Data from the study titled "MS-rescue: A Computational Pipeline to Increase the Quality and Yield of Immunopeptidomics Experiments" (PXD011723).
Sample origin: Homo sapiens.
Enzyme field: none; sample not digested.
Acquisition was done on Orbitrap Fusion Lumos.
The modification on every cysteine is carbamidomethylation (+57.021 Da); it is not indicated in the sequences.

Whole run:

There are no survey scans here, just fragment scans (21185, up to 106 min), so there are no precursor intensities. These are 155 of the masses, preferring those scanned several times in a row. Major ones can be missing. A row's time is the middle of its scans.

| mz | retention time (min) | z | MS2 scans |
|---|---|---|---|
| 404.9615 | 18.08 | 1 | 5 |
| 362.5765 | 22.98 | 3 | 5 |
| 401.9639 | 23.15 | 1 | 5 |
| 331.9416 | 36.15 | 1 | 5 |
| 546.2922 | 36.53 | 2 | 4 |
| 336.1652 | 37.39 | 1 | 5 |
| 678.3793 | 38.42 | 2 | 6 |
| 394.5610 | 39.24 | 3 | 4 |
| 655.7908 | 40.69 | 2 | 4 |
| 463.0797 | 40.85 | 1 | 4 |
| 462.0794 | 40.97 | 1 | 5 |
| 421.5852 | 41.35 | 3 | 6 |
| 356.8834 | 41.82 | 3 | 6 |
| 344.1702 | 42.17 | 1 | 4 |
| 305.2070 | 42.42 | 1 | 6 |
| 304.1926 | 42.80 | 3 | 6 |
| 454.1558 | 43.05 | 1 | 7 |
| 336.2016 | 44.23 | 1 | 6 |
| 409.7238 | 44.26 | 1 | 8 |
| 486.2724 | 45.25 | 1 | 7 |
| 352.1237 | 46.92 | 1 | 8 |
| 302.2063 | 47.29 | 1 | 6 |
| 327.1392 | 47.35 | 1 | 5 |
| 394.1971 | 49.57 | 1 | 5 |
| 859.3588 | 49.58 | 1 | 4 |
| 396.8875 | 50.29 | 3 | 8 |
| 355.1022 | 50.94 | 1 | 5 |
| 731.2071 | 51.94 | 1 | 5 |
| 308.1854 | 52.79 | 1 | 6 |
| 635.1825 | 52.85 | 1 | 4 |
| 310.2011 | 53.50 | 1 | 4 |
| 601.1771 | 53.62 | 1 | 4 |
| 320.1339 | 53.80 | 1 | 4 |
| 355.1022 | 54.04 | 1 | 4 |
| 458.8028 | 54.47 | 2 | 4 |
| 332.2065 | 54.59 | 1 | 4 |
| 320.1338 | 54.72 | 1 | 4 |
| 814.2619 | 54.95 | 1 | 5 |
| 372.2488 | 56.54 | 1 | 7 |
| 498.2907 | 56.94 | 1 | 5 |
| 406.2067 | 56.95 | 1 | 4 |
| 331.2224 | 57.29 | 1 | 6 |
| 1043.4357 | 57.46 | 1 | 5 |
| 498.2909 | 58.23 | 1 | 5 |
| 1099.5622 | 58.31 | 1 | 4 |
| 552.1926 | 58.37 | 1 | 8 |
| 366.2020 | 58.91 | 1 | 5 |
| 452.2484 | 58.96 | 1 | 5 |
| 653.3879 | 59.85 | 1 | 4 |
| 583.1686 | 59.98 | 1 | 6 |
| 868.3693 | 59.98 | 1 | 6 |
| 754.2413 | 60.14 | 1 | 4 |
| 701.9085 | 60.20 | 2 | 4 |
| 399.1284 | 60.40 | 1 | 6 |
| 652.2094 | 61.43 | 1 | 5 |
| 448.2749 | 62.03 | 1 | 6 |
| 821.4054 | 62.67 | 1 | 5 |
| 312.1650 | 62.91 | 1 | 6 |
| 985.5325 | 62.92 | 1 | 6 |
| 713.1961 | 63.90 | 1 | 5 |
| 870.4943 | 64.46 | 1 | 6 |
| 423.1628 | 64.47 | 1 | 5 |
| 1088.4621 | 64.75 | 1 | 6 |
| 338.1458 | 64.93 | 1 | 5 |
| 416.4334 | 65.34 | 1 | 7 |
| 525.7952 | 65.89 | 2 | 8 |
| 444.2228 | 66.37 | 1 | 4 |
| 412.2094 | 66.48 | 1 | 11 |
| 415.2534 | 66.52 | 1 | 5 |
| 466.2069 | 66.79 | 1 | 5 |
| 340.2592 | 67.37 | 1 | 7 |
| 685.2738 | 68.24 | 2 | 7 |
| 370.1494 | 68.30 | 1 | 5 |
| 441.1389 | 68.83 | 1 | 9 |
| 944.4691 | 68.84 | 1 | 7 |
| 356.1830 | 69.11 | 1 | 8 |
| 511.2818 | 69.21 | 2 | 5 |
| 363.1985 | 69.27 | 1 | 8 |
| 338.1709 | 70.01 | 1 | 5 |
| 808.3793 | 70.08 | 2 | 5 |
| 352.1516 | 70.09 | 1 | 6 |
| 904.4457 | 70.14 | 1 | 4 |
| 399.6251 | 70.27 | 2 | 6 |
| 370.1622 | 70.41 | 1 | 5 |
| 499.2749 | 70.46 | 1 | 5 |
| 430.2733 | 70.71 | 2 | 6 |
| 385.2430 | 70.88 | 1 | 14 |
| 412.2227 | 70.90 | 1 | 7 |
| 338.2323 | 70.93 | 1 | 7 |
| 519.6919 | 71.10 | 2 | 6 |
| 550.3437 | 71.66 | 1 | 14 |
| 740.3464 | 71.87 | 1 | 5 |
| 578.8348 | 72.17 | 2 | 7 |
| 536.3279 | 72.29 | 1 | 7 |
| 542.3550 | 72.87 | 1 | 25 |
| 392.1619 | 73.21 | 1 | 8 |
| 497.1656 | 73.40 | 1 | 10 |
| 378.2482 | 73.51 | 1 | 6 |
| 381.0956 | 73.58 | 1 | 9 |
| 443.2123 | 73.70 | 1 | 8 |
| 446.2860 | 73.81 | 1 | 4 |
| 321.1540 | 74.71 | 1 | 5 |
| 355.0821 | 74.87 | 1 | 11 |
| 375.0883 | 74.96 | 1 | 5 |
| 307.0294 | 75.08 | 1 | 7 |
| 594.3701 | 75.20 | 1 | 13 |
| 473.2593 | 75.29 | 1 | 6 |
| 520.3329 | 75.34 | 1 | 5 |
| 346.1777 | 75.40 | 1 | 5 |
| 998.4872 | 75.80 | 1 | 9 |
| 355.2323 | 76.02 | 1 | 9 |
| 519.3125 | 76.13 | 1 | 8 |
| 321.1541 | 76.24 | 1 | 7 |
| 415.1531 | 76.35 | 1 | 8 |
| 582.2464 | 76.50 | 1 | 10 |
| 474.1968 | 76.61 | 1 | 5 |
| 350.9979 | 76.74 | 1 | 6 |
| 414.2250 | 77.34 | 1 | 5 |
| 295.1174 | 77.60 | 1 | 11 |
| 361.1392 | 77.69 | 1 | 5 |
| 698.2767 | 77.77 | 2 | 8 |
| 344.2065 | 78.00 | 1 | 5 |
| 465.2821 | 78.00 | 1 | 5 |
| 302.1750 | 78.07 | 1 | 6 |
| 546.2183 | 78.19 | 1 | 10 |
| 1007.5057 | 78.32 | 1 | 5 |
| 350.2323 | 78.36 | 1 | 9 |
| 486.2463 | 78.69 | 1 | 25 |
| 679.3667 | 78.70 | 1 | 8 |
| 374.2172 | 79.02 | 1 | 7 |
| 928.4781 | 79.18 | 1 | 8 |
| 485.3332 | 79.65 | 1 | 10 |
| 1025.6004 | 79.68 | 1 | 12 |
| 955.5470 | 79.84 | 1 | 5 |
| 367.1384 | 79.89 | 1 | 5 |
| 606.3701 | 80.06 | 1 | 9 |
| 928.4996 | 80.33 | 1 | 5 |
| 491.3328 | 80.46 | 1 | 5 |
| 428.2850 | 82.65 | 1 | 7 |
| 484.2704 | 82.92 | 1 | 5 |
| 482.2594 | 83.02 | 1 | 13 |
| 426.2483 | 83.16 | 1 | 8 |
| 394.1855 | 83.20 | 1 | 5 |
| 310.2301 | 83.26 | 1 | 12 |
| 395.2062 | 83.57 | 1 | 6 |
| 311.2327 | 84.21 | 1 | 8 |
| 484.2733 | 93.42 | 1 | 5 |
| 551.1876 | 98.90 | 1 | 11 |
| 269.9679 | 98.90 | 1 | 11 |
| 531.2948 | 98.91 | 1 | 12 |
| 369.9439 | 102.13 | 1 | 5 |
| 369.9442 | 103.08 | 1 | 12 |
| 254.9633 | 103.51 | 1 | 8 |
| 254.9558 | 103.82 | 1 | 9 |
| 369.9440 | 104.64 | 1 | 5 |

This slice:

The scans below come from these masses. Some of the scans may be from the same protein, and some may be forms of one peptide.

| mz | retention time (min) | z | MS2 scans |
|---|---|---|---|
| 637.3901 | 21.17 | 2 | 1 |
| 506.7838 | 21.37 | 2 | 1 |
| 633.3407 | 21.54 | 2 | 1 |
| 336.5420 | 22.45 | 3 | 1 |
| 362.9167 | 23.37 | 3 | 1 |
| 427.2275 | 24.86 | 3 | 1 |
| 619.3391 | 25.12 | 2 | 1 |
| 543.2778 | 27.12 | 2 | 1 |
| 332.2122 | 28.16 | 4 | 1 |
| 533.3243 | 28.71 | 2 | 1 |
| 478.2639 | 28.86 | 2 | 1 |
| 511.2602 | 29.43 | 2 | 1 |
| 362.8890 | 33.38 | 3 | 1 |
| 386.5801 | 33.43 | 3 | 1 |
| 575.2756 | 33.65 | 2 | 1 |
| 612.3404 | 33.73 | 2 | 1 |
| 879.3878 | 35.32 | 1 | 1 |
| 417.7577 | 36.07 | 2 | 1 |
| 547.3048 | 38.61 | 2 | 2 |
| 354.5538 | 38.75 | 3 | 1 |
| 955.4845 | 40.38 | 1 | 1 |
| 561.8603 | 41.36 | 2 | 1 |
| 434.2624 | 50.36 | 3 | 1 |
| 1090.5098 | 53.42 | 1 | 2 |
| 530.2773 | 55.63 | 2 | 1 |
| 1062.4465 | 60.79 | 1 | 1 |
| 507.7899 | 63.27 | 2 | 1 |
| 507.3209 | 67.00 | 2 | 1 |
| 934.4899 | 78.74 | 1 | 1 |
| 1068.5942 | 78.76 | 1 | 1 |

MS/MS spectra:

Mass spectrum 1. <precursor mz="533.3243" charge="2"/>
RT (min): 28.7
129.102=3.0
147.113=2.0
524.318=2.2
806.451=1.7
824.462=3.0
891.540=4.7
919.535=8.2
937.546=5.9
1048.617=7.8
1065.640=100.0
Ranked matches:
#1 KVFRTSSLK - 90%
#2 KIHAEVQLK - 5%
More than one sequence is compatible with the scan.
Protein: Semaphorin-7A (SEMA7A, O75326)
Fragment matches for the first candidate: 1065.640 = precursor | 919.535 = b8 | 937.546 = y8 | 891.540 = a8 | 129.102 = y1-18 | 524.318 = precursor-18^2 | 147.113 = y1 | 806.451 = b7

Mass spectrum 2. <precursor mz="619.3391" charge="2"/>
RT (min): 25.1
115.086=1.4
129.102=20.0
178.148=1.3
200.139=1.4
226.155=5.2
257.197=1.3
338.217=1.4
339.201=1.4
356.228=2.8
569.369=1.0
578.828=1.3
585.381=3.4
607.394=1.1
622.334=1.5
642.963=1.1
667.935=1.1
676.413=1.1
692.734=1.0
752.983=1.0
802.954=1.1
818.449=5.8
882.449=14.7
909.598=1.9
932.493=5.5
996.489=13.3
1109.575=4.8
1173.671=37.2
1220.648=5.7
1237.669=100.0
Ranked matches:
#1 KLNPYAKTM(+15.99)R - 90%
Protein: Large ribosomal subunit protein uL4 (RPL4, P36578)
Fragment matches: 1237.669 = precursor | 882.449 = y7 | 996.489 = y8 | 818.449 = y7-64 | 932.493 = y8-64 | 1109.575 = y9 | 356.228 = b3 | 622.334 = y5 | 339.201 = b3-17 | 338.217 = b3-18

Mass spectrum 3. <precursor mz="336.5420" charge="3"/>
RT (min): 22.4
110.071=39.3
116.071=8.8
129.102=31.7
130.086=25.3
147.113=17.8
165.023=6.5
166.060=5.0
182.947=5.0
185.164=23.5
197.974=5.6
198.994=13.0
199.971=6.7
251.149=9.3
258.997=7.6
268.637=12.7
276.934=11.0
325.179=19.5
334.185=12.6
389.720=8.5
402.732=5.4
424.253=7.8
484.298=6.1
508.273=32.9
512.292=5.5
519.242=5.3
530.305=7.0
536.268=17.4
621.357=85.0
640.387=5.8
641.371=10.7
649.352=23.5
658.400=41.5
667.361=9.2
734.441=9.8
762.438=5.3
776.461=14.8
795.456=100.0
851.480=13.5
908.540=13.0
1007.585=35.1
Ranked matches:
#1 VLHNRGALK - 99%
Protein: CMP-N-acetylneuraminate-poly-alpha-2,8-sialyltransferase (ST8SIA4, Q92187)
Fragment matches: 795.456 = y7 | 658.400 = y6 | 110.071 = Imm-H | 129.102 = y1-18 | 130.086 = y1-17 | 185.164 = a2 | 147.113 = y1 | 908.540 = y8 | 641.371 = y6-17 | 389.720 = y7-17^2

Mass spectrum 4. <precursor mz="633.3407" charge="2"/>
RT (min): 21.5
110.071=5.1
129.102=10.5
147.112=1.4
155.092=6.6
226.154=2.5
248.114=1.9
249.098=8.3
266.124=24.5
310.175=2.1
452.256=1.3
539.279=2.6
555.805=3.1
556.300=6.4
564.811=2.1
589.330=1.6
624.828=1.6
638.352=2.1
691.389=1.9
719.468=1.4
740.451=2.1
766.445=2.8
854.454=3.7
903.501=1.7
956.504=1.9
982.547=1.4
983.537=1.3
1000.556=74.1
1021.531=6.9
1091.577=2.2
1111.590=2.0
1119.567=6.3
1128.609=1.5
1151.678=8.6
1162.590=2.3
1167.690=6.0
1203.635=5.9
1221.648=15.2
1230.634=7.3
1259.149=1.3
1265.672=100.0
Ranked matches:
#1 HQPHKVTQYK - 99%
Protein: Large ribosomal subunit protein eL42 (RPL36A, P83881) (or a close relative)
Fragment matches: 1265.672 = precursor | 1000.556 = y8 | 266.124 = b2 | 129.102 = y1-18 | 249.098 = b2-17 | 556.300 = y9-17^2 | 1119.567 = b9 | 110.071 = Imm-H | 555.805 = y9-18^2 | 766.445 = y6 | 539.279 = y4 | 1091.577 = a9 | 310.175 = y2 | 564.811 = y9^2 | 638.352 = y5 | 1111.590 = y9-17 | 691.389 = int PHKVTQ | 956.504 = b8 | 248.114 = b2-18 | 903.501 = y7 | 624.828 = precursor-17^2 | 1128.609 = y9 | 982.547 = y8-18 | 147.112 = y1 | 983.537 = y8-17 | 452.256 = y7^2

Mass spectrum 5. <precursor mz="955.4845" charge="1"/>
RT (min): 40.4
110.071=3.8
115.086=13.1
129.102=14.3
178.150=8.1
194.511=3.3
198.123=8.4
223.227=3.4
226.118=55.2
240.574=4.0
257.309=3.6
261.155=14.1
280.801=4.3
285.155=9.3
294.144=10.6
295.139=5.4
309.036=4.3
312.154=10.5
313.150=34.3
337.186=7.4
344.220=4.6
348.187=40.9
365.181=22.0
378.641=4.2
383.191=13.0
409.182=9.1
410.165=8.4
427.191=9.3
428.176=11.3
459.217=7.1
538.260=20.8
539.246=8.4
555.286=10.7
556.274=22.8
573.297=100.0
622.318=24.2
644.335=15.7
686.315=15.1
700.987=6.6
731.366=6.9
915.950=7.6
Ranked matches:
#1 (-17.03)-QISAPQSNK - 99%
Protein: Nuclear pore complex protein Nup93 (NUP93, Q8N1F7)
Fragment matches: 573.297 = y5 | 226.118 = int PQ | 348.187 = y3 | 313.150 = int PQS | 556.274 = y5-17 | 365.181 = b4-18 | 644.335 = y6 | 129.102 = y1-18 | 261.155 = y2 | 383.191 = b4 | 555.286 = y5-18 | 312.154 = b3 | 427.191 = int PQSN | 198.123 = int PQ-28 | 459.217 = y4-17 | 731.366 = y7 | 295.139 = int PQS-18

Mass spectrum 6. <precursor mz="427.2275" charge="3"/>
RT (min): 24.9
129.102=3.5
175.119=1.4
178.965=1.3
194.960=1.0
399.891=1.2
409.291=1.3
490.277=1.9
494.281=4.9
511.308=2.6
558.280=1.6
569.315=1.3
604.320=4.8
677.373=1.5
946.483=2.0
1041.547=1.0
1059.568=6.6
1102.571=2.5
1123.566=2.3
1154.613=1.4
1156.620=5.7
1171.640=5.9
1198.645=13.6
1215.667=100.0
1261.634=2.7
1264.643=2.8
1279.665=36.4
Ranked matches:
#1 RLYGNTPM(+15.99)RR - 90%
Protein: Bridge-like lipid transfer protein family member 2 (BLTP2, Q14667)
Fragment matches: 1279.665 = precursor | 1059.568 = y9-64 | 604.320 = b5 | 511.308 = y4-64 | 1123.566 = y9 | 946.483 = y8-64 | 490.277 = b4 | 558.280 = y4-17 | 175.119 = y1

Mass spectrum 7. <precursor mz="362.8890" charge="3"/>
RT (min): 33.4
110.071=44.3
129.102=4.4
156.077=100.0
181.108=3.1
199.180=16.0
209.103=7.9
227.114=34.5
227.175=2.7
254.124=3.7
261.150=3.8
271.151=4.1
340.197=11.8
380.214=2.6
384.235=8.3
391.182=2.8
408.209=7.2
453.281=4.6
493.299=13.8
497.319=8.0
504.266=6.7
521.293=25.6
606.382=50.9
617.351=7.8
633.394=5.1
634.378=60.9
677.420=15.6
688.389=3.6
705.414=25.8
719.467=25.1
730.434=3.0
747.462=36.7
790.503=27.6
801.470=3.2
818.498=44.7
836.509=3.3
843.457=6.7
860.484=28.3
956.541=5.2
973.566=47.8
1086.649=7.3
Ranked matches:
#1 LLNRHILAH - 99%
Protein: Zinc finger protein 669 (ZNF669, Q96BR6)
Fragment matches: 156.077 = y1 | 634.378 = b5 | 606.382 = a5 | 973.566 = y8 | 110.071 = Imm-H | 747.462 = b6 | 227.114 = y2 | 860.484 = y7 | 521.293 = int LNRH | 719.467 = a6 | 199.180 = a2 | 340.197 = y3 | 384.235 = int LNR | 497.319 = b4 | 209.103 = y2-18 | 617.351 = b5-17 | 1086.649 = precursor | 408.209 = int NRH | 843.457 = y7-17 | 956.541 = y8-17 | 453.281 = y4 | 271.151 = int NR | 730.434 = b6-17 | 227.175 = b2

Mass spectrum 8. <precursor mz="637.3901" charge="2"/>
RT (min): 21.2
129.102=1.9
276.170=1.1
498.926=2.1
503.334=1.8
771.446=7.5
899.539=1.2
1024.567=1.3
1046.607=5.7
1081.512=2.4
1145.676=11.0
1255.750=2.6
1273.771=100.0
Ranked matches:
#1 KVFKPKGADRK - 90%
Protein: Upstream-binding protein 1 (UBP1, Q9NZI7) (or a close relative)
Fragment matches: 1273.771 = precursor | 1145.676 = y10 | 771.446 = y7 | 1046.607 = y9 | 129.102 = y1-18 | 503.334 = b4 | 899.539 = y8

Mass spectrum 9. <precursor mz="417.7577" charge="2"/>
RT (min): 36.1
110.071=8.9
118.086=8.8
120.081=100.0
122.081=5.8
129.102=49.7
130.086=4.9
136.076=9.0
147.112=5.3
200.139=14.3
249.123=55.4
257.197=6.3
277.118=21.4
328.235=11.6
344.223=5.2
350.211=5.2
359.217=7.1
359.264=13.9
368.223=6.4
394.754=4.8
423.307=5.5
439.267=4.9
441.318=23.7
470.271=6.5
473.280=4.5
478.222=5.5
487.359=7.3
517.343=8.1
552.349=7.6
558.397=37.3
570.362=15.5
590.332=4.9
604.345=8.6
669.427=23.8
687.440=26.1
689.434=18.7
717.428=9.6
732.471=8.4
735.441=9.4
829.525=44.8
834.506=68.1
Ranked matches: unidentified

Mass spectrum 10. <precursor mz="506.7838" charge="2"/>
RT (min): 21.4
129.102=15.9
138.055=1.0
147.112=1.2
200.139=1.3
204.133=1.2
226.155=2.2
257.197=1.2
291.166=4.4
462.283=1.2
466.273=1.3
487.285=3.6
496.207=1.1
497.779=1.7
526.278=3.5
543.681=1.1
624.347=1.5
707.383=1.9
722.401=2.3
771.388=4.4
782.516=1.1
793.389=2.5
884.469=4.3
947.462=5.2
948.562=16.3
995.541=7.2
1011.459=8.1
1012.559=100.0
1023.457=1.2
Ranked matches:
#1 KIM(+15.99)HPVSGK - 90%
Protein: ADP-ribose pyrophosphatase, mitochondrial (NUDT9, Q9BW91)
Fragment matches: 1012.559 = precursor | 129.102 = y1-18 | 291.166 = y3 | 771.388 = y7 | 884.469 = y8 | 487.285 = y5 | 526.278 = b4 | 722.401 = b6 | 707.383 = y7-64 | 497.779 = precursor-18^2 | 624.347 = y6 | 147.112 = y1 | 204.133 = y2 | 462.283 = b4-64

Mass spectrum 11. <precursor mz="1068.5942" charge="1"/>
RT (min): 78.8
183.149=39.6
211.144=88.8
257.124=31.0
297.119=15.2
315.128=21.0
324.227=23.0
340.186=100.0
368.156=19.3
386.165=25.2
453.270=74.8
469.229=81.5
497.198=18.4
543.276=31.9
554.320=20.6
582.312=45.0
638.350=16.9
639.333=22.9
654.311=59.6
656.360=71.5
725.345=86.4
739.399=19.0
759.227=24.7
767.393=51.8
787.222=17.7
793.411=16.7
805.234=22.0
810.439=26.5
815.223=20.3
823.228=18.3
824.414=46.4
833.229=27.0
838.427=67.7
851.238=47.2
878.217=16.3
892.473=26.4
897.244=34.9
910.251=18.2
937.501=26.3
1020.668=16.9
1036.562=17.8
Ranked matches:
#1 LPLEEGQAVL - 99%
Protein: Protein-tyrosine kinase 2-beta (PTK2B, Q14289)
Fragment matches: 340.186 = int PLE | 211.144 = b2 | 469.229 = int PLEE | 453.270 = b4 | 838.427 = b8 | 654.311 = int PLEEGQ | 767.393 = b7 | 582.312 = b5 | 183.149 = a2 | 257.124 = int GQA | 810.439 = a8 | 937.501 = b9 | 386.165 = int EGQA | 324.227 = b3 | 639.333 = b6 | 315.128 = int EGQ | 554.320 = a5 | 739.399 = a7 | 297.119 = int EGQ-18

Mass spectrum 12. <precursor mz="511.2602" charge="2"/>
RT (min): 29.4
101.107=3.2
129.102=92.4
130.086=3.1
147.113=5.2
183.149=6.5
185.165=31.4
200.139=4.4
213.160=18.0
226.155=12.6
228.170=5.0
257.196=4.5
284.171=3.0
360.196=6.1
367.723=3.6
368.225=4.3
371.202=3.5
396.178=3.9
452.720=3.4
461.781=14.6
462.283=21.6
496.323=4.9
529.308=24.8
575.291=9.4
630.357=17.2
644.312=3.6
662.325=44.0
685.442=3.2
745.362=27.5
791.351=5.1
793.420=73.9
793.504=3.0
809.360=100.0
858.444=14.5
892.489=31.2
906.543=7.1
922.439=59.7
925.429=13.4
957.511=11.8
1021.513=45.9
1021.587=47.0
Ranked matches:
#1 VLM(+15.99)SGFSHK - 99%
Protein: AMP deaminase 2 (AMPD2, Q01433)
Fragment matches: 809.360 = y7 | 129.102 = y1-18 | 922.439 = y8 | 1021.513 = precursor | 662.325 = y6 | 185.165 = a2 | 745.362 = y7-64 | 213.160 = b2 | 858.444 = y8-64 | 575.291 = y5 | 360.196 = b3 | 147.113 = y1 | 791.351 = y7-18 | 396.178 = y7-18^2 | 644.312 = y6-18 | 371.202 = y3 | 452.720 = y8-18^2 | 101.107 = Imm-K | 130.086 = y1-17 | 284.171 = y2

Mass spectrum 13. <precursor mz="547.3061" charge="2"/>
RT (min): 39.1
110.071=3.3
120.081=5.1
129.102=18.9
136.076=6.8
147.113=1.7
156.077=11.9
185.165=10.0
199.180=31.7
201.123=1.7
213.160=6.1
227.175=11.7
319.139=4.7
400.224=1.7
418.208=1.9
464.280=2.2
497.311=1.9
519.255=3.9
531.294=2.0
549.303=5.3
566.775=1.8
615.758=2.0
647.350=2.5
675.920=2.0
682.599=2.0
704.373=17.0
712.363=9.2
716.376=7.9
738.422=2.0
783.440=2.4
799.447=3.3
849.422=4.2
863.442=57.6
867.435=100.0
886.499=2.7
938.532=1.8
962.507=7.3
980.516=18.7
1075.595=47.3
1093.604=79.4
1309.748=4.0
Ranked matches:
#1 LIYGKTVYH - 99%
Protein: Tyrosine-protein kinase ZAP-70 (ZAP70, P43403)
Fragment matches: 867.435 = y7 | 1093.604 = precursor | 199.180 = a2 | 980.516 = y8 | 704.373 = y6 | 156.077 = y1 | 227.175 = b2 | 962.507 = y8-18 | 136.076 = Imm-Y | 319.139 = y2 | 849.422 = y7-18 | 519.255 = y4 | 110.071 = Imm-H | 647.350 = y5 | 418.208 = y3 | 938.532 = b8 | 201.123 = int TV

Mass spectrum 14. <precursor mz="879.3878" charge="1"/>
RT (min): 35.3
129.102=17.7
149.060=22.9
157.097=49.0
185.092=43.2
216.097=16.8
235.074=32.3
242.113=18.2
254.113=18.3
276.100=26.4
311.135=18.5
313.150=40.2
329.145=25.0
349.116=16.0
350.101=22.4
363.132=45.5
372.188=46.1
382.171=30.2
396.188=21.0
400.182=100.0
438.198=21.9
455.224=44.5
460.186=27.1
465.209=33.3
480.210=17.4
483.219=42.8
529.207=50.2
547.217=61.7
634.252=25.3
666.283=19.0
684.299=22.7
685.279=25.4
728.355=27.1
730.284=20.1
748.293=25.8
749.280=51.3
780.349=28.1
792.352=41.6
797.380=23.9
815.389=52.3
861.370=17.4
Ranked matches:
#1 SPSGAM(+15.99)SNL - 99%
Protein: AT-rich interactive domain-containing protein 1B (ARID1B, Q8NFD5)
Fragment matches: 400.182 = b5 | 547.217 = b6 | 815.389 = precursor-64 | 529.207 = b6-18 | 157.097 = a2 | 372.188 = a5 | 363.132 = int SGAM(+15.99) | 185.092 = b2 | 483.219 = b6-64 | 792.352 = y8 | 313.150 = int PSGA | 235.074 = int M(+15.99)S | 382.171 = b5-18 | 460.186 = int PSGAM(+15.99) | 728.355 = y8-64 | 276.100 = int GAM(+15.99) | 748.293 = b8 | 634.252 = b7 | 329.145 = b4 | 730.284 = b8-18 | 311.135 = b4-18 | 242.113 = int PSG | 480.210 = y4 | 861.370 = precursor-18 | 216.097 = int SGA | 349.116 = int M(+15.99)SN

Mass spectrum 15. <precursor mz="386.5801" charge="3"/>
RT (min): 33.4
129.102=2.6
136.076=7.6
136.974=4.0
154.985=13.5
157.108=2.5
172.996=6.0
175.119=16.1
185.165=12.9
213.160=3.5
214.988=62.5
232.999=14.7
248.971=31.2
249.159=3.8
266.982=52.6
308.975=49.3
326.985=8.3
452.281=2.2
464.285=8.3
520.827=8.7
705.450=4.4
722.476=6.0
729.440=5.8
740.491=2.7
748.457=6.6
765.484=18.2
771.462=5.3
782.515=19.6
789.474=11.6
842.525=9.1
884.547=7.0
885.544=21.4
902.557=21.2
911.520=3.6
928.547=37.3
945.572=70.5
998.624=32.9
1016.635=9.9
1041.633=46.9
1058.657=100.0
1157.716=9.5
Ranked matches: no confident match

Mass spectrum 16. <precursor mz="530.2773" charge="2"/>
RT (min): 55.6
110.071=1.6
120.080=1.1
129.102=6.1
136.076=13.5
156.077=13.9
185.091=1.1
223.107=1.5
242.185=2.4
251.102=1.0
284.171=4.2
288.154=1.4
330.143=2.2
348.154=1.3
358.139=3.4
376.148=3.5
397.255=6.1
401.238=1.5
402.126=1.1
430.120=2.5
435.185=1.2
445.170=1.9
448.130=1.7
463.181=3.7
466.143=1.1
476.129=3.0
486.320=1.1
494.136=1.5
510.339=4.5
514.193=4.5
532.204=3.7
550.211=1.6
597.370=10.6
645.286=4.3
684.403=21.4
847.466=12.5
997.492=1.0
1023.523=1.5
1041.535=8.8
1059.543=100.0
Ranked matches:
#1 (-17.03)-QTYSSILKH - 99%
Protein: Mitogen-activated protein kinase 6 (MAPK6, Q16659)
Fragment matches: 1059.543 = precursor | 684.403 = y6 | 156.077 = y1 | 136.076 = Imm-Y | 847.466 = y7 | 597.370 = y5 | 397.255 = y3 | 510.339 = y4 | 645.286 = b6-18 | 284.171 = y2 | 532.204 = b5-18 | 463.181 = b4 | 376.148 = b3 | 358.139 = b3-18 | 242.185 = int LK | 445.170 = b4-18 | 110.071 = Imm-H | 550.211 = b5 | 401.238 = int SSIL | 223.107 = int YS-28 | 288.154 = int SSI | 348.154 = a3 | 435.185 = a4 | 185.091 = a2 | 251.102 = int YS

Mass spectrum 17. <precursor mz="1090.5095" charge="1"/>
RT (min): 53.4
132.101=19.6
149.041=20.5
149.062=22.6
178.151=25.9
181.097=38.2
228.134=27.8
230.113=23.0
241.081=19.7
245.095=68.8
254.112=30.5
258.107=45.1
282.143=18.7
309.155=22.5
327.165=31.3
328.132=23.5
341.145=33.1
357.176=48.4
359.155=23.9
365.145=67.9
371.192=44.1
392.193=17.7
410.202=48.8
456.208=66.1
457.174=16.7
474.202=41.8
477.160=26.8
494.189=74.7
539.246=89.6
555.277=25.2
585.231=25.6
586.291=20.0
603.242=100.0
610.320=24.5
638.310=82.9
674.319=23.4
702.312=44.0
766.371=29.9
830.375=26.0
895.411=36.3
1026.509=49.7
Ranked matches:
#1 M(+15.99)PTQEVQEL - 99%
Protein: WD repeat and SOCS box-containing protein 1 (WSB1, Q9Y6I7)
Fragment matches: 603.242 = b5 | 539.246 = b5-64 | 638.310 = b6-64 | 245.095 = b2 | 456.208 = int PTQE | 1026.509 = precursor-64 | 410.202 = b4-64 | 357.176 = int QEV | 371.192 = y3-18 | 702.312 = b6 | 474.202 = b4 | 181.097 = b2-64 | 895.411 = b8-64 | 341.145 = int TQE-18 | 327.165 = int PTQ | 766.371 = b7-64 | 830.375 = b7 | 585.231 = b5-18 | 555.277 = int PTQEV | 359.155 = int TQE | 674.319 = a6 | 309.155 = int PTQ-18 | 132.101 = y1 | 282.143 = b3-64 | 457.174 = b4-17

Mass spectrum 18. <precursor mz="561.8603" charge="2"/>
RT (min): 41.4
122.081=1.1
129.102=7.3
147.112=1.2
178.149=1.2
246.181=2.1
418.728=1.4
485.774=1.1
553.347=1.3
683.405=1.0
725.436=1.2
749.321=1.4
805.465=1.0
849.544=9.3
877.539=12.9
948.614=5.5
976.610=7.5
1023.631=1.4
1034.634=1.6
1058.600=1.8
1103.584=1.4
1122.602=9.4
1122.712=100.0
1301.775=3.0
Ranked matches:
#1 RIKPPWVVK - 90%
Protein: Polycomb group protein ASXL1 (ASXL1, Q8IXJ9)
Fragment matches: 1122.712 = precursor | 877.539 = b7 | 849.544 = a7 | 976.610 = b8 | 129.102 = y1-18 | 948.614 = a8 | 246.181 = y2 | 553.347 = precursor-17^2 | 725.436 = y6 | 147.112 = y1

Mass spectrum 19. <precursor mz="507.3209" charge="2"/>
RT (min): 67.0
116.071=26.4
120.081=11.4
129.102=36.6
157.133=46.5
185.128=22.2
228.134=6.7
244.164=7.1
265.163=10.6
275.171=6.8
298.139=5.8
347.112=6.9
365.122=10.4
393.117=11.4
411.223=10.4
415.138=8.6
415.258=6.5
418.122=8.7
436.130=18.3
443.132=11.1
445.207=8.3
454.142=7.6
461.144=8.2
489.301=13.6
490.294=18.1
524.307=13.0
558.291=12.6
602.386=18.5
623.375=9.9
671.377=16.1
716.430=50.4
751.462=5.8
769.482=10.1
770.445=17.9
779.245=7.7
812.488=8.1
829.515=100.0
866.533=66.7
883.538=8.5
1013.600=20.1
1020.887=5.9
Ranked matches:
#1 ALLNLTLQK - 99%
Protein: Nuclear pore complex protein Nup205 (NUP205, Q92621)
Fragment matches: 829.515 = y7 | 716.430 = y6 | 157.133 = a2 | 129.102 = y1-18 | 185.128 = b2 | 602.386 = y5 | 489.301 = y4 | 812.488 = y7-17 | 275.171 = y2 | 415.258 = y7^2
Probable co-eluting peptide: FPEAIIVKP, charge 2, m/z 507.31; its peaks: 116.071 = y1 | 244.164 = y2 | 445.207 = b4 | 558.291 = b5 | 671.377 = b6 | 769.482 = y7 | 770.445 = b7 | 866.533 = y8

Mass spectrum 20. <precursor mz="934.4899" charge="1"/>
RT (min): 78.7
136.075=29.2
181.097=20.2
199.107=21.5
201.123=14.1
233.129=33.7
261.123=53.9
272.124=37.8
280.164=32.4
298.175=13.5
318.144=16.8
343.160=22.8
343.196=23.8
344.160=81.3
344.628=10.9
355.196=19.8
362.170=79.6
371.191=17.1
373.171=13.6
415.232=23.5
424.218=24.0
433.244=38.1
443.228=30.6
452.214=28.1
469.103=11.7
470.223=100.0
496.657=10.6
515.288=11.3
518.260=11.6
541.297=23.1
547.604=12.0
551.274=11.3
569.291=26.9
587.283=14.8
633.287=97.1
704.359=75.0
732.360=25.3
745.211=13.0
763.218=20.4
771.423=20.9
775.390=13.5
Ranked matches:
#1 YPTVGDVAL - 90%
#2 PTVGDVALY - 5%
More than one sequence is compatible with the scan.
Protein: GPI-anchor transamidase component PIGU (PIGU, Q9H490)
Fragment matches for the first candidate: 470.223 = int PTVGD | 633.287 = b6 | 362.170 = b3 | 704.359 = a7 | 261.123 = b2 | 272.124 = int VGD | 233.129 = a2 | 280.164 = int PTV-18 | 443.228 = b4-18 | 136.075 = Imm-Y | 569.291 = int PTVGDV | 732.360 = b7 | 343.160 = int GDVA | 771.423 = y8 | 355.196 = int PTVG | 371.191 = int VGDV | 373.171 = int TVGD | 298.175 = int PTV | 518.260 = b5

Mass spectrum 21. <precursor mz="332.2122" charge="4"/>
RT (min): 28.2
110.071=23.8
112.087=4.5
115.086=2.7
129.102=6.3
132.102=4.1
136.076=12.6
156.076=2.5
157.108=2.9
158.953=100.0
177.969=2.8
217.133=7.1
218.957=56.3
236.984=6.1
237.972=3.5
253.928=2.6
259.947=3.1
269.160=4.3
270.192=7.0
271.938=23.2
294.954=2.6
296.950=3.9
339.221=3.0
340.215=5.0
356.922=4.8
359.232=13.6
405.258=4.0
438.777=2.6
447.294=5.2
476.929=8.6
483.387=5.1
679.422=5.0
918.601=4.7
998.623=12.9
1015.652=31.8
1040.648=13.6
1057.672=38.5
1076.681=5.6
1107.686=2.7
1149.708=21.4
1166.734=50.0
Ranked matches:
#1 RLYKRALRHL - 99%
Protein: NADH dehydrogenase [ubiquinone] 1 beta subcomplex subunit 9 (NDUFB9, Q9Y6M9)
Fragment matches: 1057.672 = b8 | 110.071 = Imm-H | 1040.648 = b8-17 | 359.232 = b5^2 | 136.076 = Imm-Y | 217.133 = b3^2 | 270.192 = b2 | 447.294 = y7^2 | 112.087 = Imm-R-17 | 269.160 = y2 | 132.102 = y1 | 405.258 = a3 | 438.777 = y7-17^2

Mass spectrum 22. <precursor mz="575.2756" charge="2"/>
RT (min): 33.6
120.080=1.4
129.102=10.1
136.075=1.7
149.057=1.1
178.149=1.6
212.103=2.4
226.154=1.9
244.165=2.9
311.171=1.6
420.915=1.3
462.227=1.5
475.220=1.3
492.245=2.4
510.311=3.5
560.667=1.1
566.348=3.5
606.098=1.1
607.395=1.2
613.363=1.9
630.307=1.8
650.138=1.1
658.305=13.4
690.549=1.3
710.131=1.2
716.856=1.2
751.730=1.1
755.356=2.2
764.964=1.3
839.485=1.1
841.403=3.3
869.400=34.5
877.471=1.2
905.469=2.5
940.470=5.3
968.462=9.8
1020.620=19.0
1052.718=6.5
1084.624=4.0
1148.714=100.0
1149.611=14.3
Ranked matches:
#1 NRHSYPNVY - 99%
Protein: Zinc finger protein 654 (ZNF654, Q8IZM8)
Fragment matches: 869.400 = b7 | 658.305 = b5 | 968.462 = b8 | 940.470 = a8 | 841.403 = a7 | 492.245 = y4 | 755.356 = b6 | 630.307 = a5 | 136.075 = Imm-Y | 311.171 = int PNV | 475.220 = y4-17

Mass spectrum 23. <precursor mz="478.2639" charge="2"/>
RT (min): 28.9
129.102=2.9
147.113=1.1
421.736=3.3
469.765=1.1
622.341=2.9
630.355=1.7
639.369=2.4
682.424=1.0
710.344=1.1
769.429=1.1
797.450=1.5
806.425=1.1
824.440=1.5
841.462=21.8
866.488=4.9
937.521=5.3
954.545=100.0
Ranked matches:
#1 GTDSHLVVK - 90%
Protein: Arf-GAP with Rho-GAP domain, ANK repeat and PH domain-containing protein 1 (ARAP1, Q96P48)
Fragment matches: 129.102 = y1-18 | 797.450 = y7 | 710.344 = b7 | 147.113 = y1 | 682.424 = y6

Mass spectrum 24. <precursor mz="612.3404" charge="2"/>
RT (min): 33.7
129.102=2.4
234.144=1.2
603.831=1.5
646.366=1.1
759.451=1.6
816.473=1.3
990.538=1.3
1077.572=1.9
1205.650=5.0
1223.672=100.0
Ranked matches:
#1 RVYQVLGSSSK - 90%
Protein: Zinc finger SWIM domain-containing protein 7 (ZSWIM7, Q19AV6)
Fragment matches: 1223.672 = precursor | 129.102 = y1-18 | 1077.572 = b10 | 759.451 = b6 | 603.831 = precursor-17^2 | 816.473 = b7 | 990.538 = b9 | 234.144 = y2 | 646.366 = b5

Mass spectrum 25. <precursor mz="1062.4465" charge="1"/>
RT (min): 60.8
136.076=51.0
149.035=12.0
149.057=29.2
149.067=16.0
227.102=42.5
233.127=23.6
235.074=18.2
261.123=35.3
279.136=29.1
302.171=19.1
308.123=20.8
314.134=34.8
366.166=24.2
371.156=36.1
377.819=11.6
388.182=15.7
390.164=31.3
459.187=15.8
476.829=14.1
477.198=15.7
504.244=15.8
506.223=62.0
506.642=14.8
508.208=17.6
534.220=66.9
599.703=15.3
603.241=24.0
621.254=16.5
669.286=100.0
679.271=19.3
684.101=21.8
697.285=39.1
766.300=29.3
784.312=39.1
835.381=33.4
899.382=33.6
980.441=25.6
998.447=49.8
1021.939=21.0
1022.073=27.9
Ranked matches:
#1 YPESGYSM(+15.99)L - 99%
Protein: V-type proton ATPase 116 kDa subunit a 1 (ATP6V0A1, Q93050)
Fragment matches: 669.286 = a6 | 534.220 = b5 | 506.223 = a5 | 136.076 = Imm-Y | 998.447 = precursor-64 | 697.285 = b6 | 784.312 = b7 | 371.156 = int PESG | 261.123 = b2 | 314.134 = int PES | 899.382 = y8 | 835.381 = y8-64 | 390.164 = b3 | 766.300 = b7-18 | 279.136 = y2 | 366.166 = y3 | 233.127 = a2 | 308.123 = int SGY | 679.271 = b6-18 | 302.171 = y3-64 | 621.254 = int PESGYS | 459.187 = b4-18 | 477.198 = b4

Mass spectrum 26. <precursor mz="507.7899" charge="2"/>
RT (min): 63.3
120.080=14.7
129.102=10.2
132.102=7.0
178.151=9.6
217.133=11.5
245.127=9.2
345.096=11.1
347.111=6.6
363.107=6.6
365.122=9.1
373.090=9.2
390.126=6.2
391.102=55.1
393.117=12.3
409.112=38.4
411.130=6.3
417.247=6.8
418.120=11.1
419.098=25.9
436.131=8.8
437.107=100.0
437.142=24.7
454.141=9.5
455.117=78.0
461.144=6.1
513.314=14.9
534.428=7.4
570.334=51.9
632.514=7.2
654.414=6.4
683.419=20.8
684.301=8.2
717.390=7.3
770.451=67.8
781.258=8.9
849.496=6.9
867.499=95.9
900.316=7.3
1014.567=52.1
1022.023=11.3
Ranked matches:
#1 FPSIGPQRL - 99%
Protein: Calcineurin-binding protein cabin-1 (CABIN1, Q9Y6J0)
Fragment matches: 867.499 = y8 | 770.451 = y7 | 1014.567 = precursor | 570.334 = y5 | 683.419 = y6 | 513.314 = y4 | 120.080 = Imm-F | 217.133 = a2 | 245.127 = b2 | 132.102 = y1 | 849.496 = y8-18

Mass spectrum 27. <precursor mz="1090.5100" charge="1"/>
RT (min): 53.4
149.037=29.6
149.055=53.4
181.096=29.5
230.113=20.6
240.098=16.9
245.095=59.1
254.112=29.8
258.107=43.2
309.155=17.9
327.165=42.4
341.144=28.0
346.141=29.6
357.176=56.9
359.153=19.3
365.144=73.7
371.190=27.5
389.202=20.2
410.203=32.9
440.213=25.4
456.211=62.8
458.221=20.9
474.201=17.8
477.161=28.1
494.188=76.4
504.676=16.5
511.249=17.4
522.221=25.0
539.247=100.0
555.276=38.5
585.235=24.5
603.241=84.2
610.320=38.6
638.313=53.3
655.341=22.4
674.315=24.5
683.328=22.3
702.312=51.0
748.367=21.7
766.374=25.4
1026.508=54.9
The same precursor as scan 17 and at about the same time. Recurring here: scan 17's b2, b4, b5 and b6.
Ranked matches:
#1 M(+15.99)PTQEVQEL - 99%
Protein: WD repeat and SOCS box-containing protein 1 (WSB1, Q9Y6I7)
Fragment matches: 539.247 = b5-64 | 603.241 = b5 | 245.095 = b2 | 1026.508 = precursor-64 | 638.313 = b6-64 | 702.312 = b6 | 410.203 = b4-64 | 346.141 = b3 | 181.096 = b2-64 | 371.190 = y3-18 | 766.374 = b7-64 | 674.315 = a6 | 585.235 = b5-18 | 389.202 = y3 | 474.201 = b4

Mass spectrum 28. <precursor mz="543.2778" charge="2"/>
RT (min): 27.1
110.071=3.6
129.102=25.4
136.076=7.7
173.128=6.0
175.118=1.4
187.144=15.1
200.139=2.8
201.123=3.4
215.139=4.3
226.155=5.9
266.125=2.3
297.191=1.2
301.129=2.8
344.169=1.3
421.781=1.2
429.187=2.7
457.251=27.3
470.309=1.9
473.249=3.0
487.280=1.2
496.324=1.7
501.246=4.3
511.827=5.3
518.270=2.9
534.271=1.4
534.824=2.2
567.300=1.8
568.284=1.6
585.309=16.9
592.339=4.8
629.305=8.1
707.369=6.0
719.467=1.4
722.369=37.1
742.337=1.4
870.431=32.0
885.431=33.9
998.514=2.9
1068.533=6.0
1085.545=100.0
Ranked matches:
#1 SLYHQPANR - 99%
Protein: Protein PALS1 (PALS1, Q8N3R9)
Fragment matches: 1085.545 = precursor | 722.369 = y6 | 885.431 = y7 | 457.251 = y4 | 585.309 = y5 | 629.305 = b5 | 136.076 = Imm-Y | 173.128 = a2 | 501.246 = b4 | 110.071 = Imm-H | 201.123 = b2 | 473.249 = a4 | 998.514 = y8 | 429.187 = int YHQ | 568.284 = y5-17 | 175.118 = y1 | 534.271 = precursor-18^2

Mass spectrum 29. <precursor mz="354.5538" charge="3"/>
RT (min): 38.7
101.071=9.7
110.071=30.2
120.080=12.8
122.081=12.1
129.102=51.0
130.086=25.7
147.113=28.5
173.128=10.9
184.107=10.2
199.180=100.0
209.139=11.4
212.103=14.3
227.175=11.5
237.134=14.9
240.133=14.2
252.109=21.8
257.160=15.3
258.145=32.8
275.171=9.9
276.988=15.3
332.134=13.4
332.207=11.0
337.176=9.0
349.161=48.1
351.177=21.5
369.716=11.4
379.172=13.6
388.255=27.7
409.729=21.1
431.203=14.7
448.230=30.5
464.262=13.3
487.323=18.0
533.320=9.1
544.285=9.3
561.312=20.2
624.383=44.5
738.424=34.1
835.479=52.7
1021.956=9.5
Ranked matches:
#1 LLPNHVLQK - 99%
Protein: Poly(A) polymerase alpha (PAPOLA, P51003)
Fragment matches: 199.180 = a2 | 835.479 = y7 | 129.102 = y1-18 | 349.161 = int PNH | 624.383 = y5 | 738.424 = y6 | 258.145 = y2-17 | 448.230 = int PNHV | 110.071 = Imm-H | 147.113 = y1 | 388.255 = y3 | 130.086 = y1-17 | 252.109 = int NH | 351.177 = int NHV | 409.729 = y7-17^2 | 561.312 = int PNHVL | 487.323 = y4 | 257.160 = y2-18 | 237.134 = int HV | 212.103 = int PN | 464.262 = int NHVL | 227.175 = b2 | 209.139 = int HV-28 | 369.716 = y6^2 | 184.107 = int PN-28 | 275.171 = y2 | 101.071 = Imm-Q

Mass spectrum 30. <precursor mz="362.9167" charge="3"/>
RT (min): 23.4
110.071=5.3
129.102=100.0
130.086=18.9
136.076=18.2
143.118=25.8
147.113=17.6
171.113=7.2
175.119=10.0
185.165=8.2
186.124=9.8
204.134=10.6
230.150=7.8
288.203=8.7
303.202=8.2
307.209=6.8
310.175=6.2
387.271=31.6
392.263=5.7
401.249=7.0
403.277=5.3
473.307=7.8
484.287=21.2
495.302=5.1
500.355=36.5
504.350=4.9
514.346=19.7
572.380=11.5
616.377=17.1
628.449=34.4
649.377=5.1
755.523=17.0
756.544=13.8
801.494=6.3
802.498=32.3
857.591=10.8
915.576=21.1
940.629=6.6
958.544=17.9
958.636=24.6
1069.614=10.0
Ranked matches:
#1 KTTKKIVLR - 99%
Protein: Large ribosomal subunit protein eL42 (RPL36A, P83881) (or a close relative)
Fragment matches: 500.355 = y4 | 628.449 = y5 | 387.271 = y3 | 958.636 = y8 | 756.544 = y6 | 857.591 = y7 | 175.119 = y1 | 288.203 = y2 | 303.202 = a3 | 230.150 = b2 | 940.629 = y8-18

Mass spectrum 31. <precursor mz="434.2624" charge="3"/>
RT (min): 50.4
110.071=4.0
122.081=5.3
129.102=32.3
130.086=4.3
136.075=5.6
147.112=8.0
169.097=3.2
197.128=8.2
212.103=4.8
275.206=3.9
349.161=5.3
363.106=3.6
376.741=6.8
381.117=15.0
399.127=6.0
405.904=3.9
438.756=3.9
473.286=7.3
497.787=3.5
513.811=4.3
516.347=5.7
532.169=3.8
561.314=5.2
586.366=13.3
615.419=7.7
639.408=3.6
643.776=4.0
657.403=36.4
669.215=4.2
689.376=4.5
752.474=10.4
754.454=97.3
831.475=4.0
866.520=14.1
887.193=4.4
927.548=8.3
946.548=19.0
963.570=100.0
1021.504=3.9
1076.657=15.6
Ranked matches:
#1 (-17.03)-QLLPNHVLQKK - 99%
Protein: Poly(A) polymerase alpha (PAPOLA, P51003)
Fragment matches: 963.570 = y8 | 129.102 = y1-18 | 946.548 = y8-17 | 1076.657 = y9 | 866.520 = y7 | 752.474 = y6 | 197.128 = a2 | 147.112 = y1 | 615.419 = y5 | 376.741 = y6^2 | 516.347 = y4 | 349.161 = int PNH | 561.314 = int PNHVL | 212.103 = int PN | 130.086 = y1-17 | 110.071 = Imm-H | 275.206 = y2

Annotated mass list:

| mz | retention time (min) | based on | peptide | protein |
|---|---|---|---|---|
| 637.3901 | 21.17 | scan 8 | KVFKPKGADRK | UBP1 (or a close relative) |
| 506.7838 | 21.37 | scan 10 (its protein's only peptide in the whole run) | KIM(+15.99)HPVSGK | NUDT9 (rests on one peptide) |
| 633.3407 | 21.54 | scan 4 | HQPHKVTQYK | RPL36A (or a close relative) |
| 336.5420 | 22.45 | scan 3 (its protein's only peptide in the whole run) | VLHNRGALK | ST8SIA4 (rests on one peptide) |
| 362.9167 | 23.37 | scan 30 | KTTKKIVLR | RPL36A (or a close relative) |
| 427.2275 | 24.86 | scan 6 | RLYGNTPM(+15.99)RR | BLTP2 |
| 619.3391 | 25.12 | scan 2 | KLNPYAKTM(+15.99)R | RPL4 |
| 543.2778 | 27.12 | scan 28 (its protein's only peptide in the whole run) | SLYHQPANR | PALS1 (rests on one peptide) |
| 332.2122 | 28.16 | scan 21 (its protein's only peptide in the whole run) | RLYKRALRHL | NDUFB9 (rests on one peptide) |
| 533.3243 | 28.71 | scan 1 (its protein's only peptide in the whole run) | KVFRTSSLK | SEMA7A (rests on one peptide) |
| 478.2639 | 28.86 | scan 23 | GTDSHLVVK | ARAP1 |
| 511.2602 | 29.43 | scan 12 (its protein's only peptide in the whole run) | VLM(+15.99)SGFSHK | AMPD2 (rests on one peptide) |
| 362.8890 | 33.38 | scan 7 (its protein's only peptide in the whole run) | LLNRHILAH | ZNF669 (rests on one peptide) |
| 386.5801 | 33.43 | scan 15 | not assigned | - |
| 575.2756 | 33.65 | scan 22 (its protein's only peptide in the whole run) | NRHSYPNVY | ZNF654 (rests on one peptide) |
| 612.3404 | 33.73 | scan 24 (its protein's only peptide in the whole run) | RVYQVLGSSSK | ZSWIM7 (rests on one peptide) |
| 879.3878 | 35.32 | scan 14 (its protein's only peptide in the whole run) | SPSGAM(+15.99)SNL | ARID1B (rests on one peptide) |
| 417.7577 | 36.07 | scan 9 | not assigned | - |
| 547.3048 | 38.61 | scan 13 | LIYGKTVYH | ZAP70 |
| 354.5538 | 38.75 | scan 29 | LLPNHVLQK | PAPOLA |
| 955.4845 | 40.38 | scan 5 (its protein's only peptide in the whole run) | (-17.03)-QISAPQSNK | NUP93 (rests on one peptide) |
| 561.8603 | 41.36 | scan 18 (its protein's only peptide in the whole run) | RIKPPWVVK | ASXL1 (rests on one peptide) |
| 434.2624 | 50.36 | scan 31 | (-17.03)-QLLPNHVLQKK | PAPOLA |
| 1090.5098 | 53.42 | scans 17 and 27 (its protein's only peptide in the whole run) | M(+15.99)PTQEVQEL | WSB1 (rests on one peptide) |
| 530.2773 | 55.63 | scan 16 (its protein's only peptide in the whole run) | (-17.03)-QTYSSILKH | MAPK6 (rests on one peptide) |
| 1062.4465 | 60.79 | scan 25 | YPESGYSM(+15.99)L | ATP6V0A1 |
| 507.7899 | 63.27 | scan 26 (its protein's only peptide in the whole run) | FPSIGPQRL | CABIN1 (rests on one peptide) |
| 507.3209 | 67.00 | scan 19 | ALLNLTLQK | NUP205 |
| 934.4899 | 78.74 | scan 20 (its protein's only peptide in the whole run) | YPTVGDVAL | PIGU (rests on one peptide) |
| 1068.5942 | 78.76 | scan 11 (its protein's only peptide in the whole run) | LPLEEGQAVL | PTK2B (rests on one peptide) |

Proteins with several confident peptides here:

- Scans 4 and 30: 2 peptides of Large ribosomal subunit protein eL42 (RPL36A, P83881). These scans cover residues 18-27 and 61-69 of its 106 residues. Each could also come from a close relative.
- Scans 29 and 31: 2 peptides of Poly(A) polymerase alpha (PAPOLA, P51003). These scans cover residues 495-505 of its 745 residues.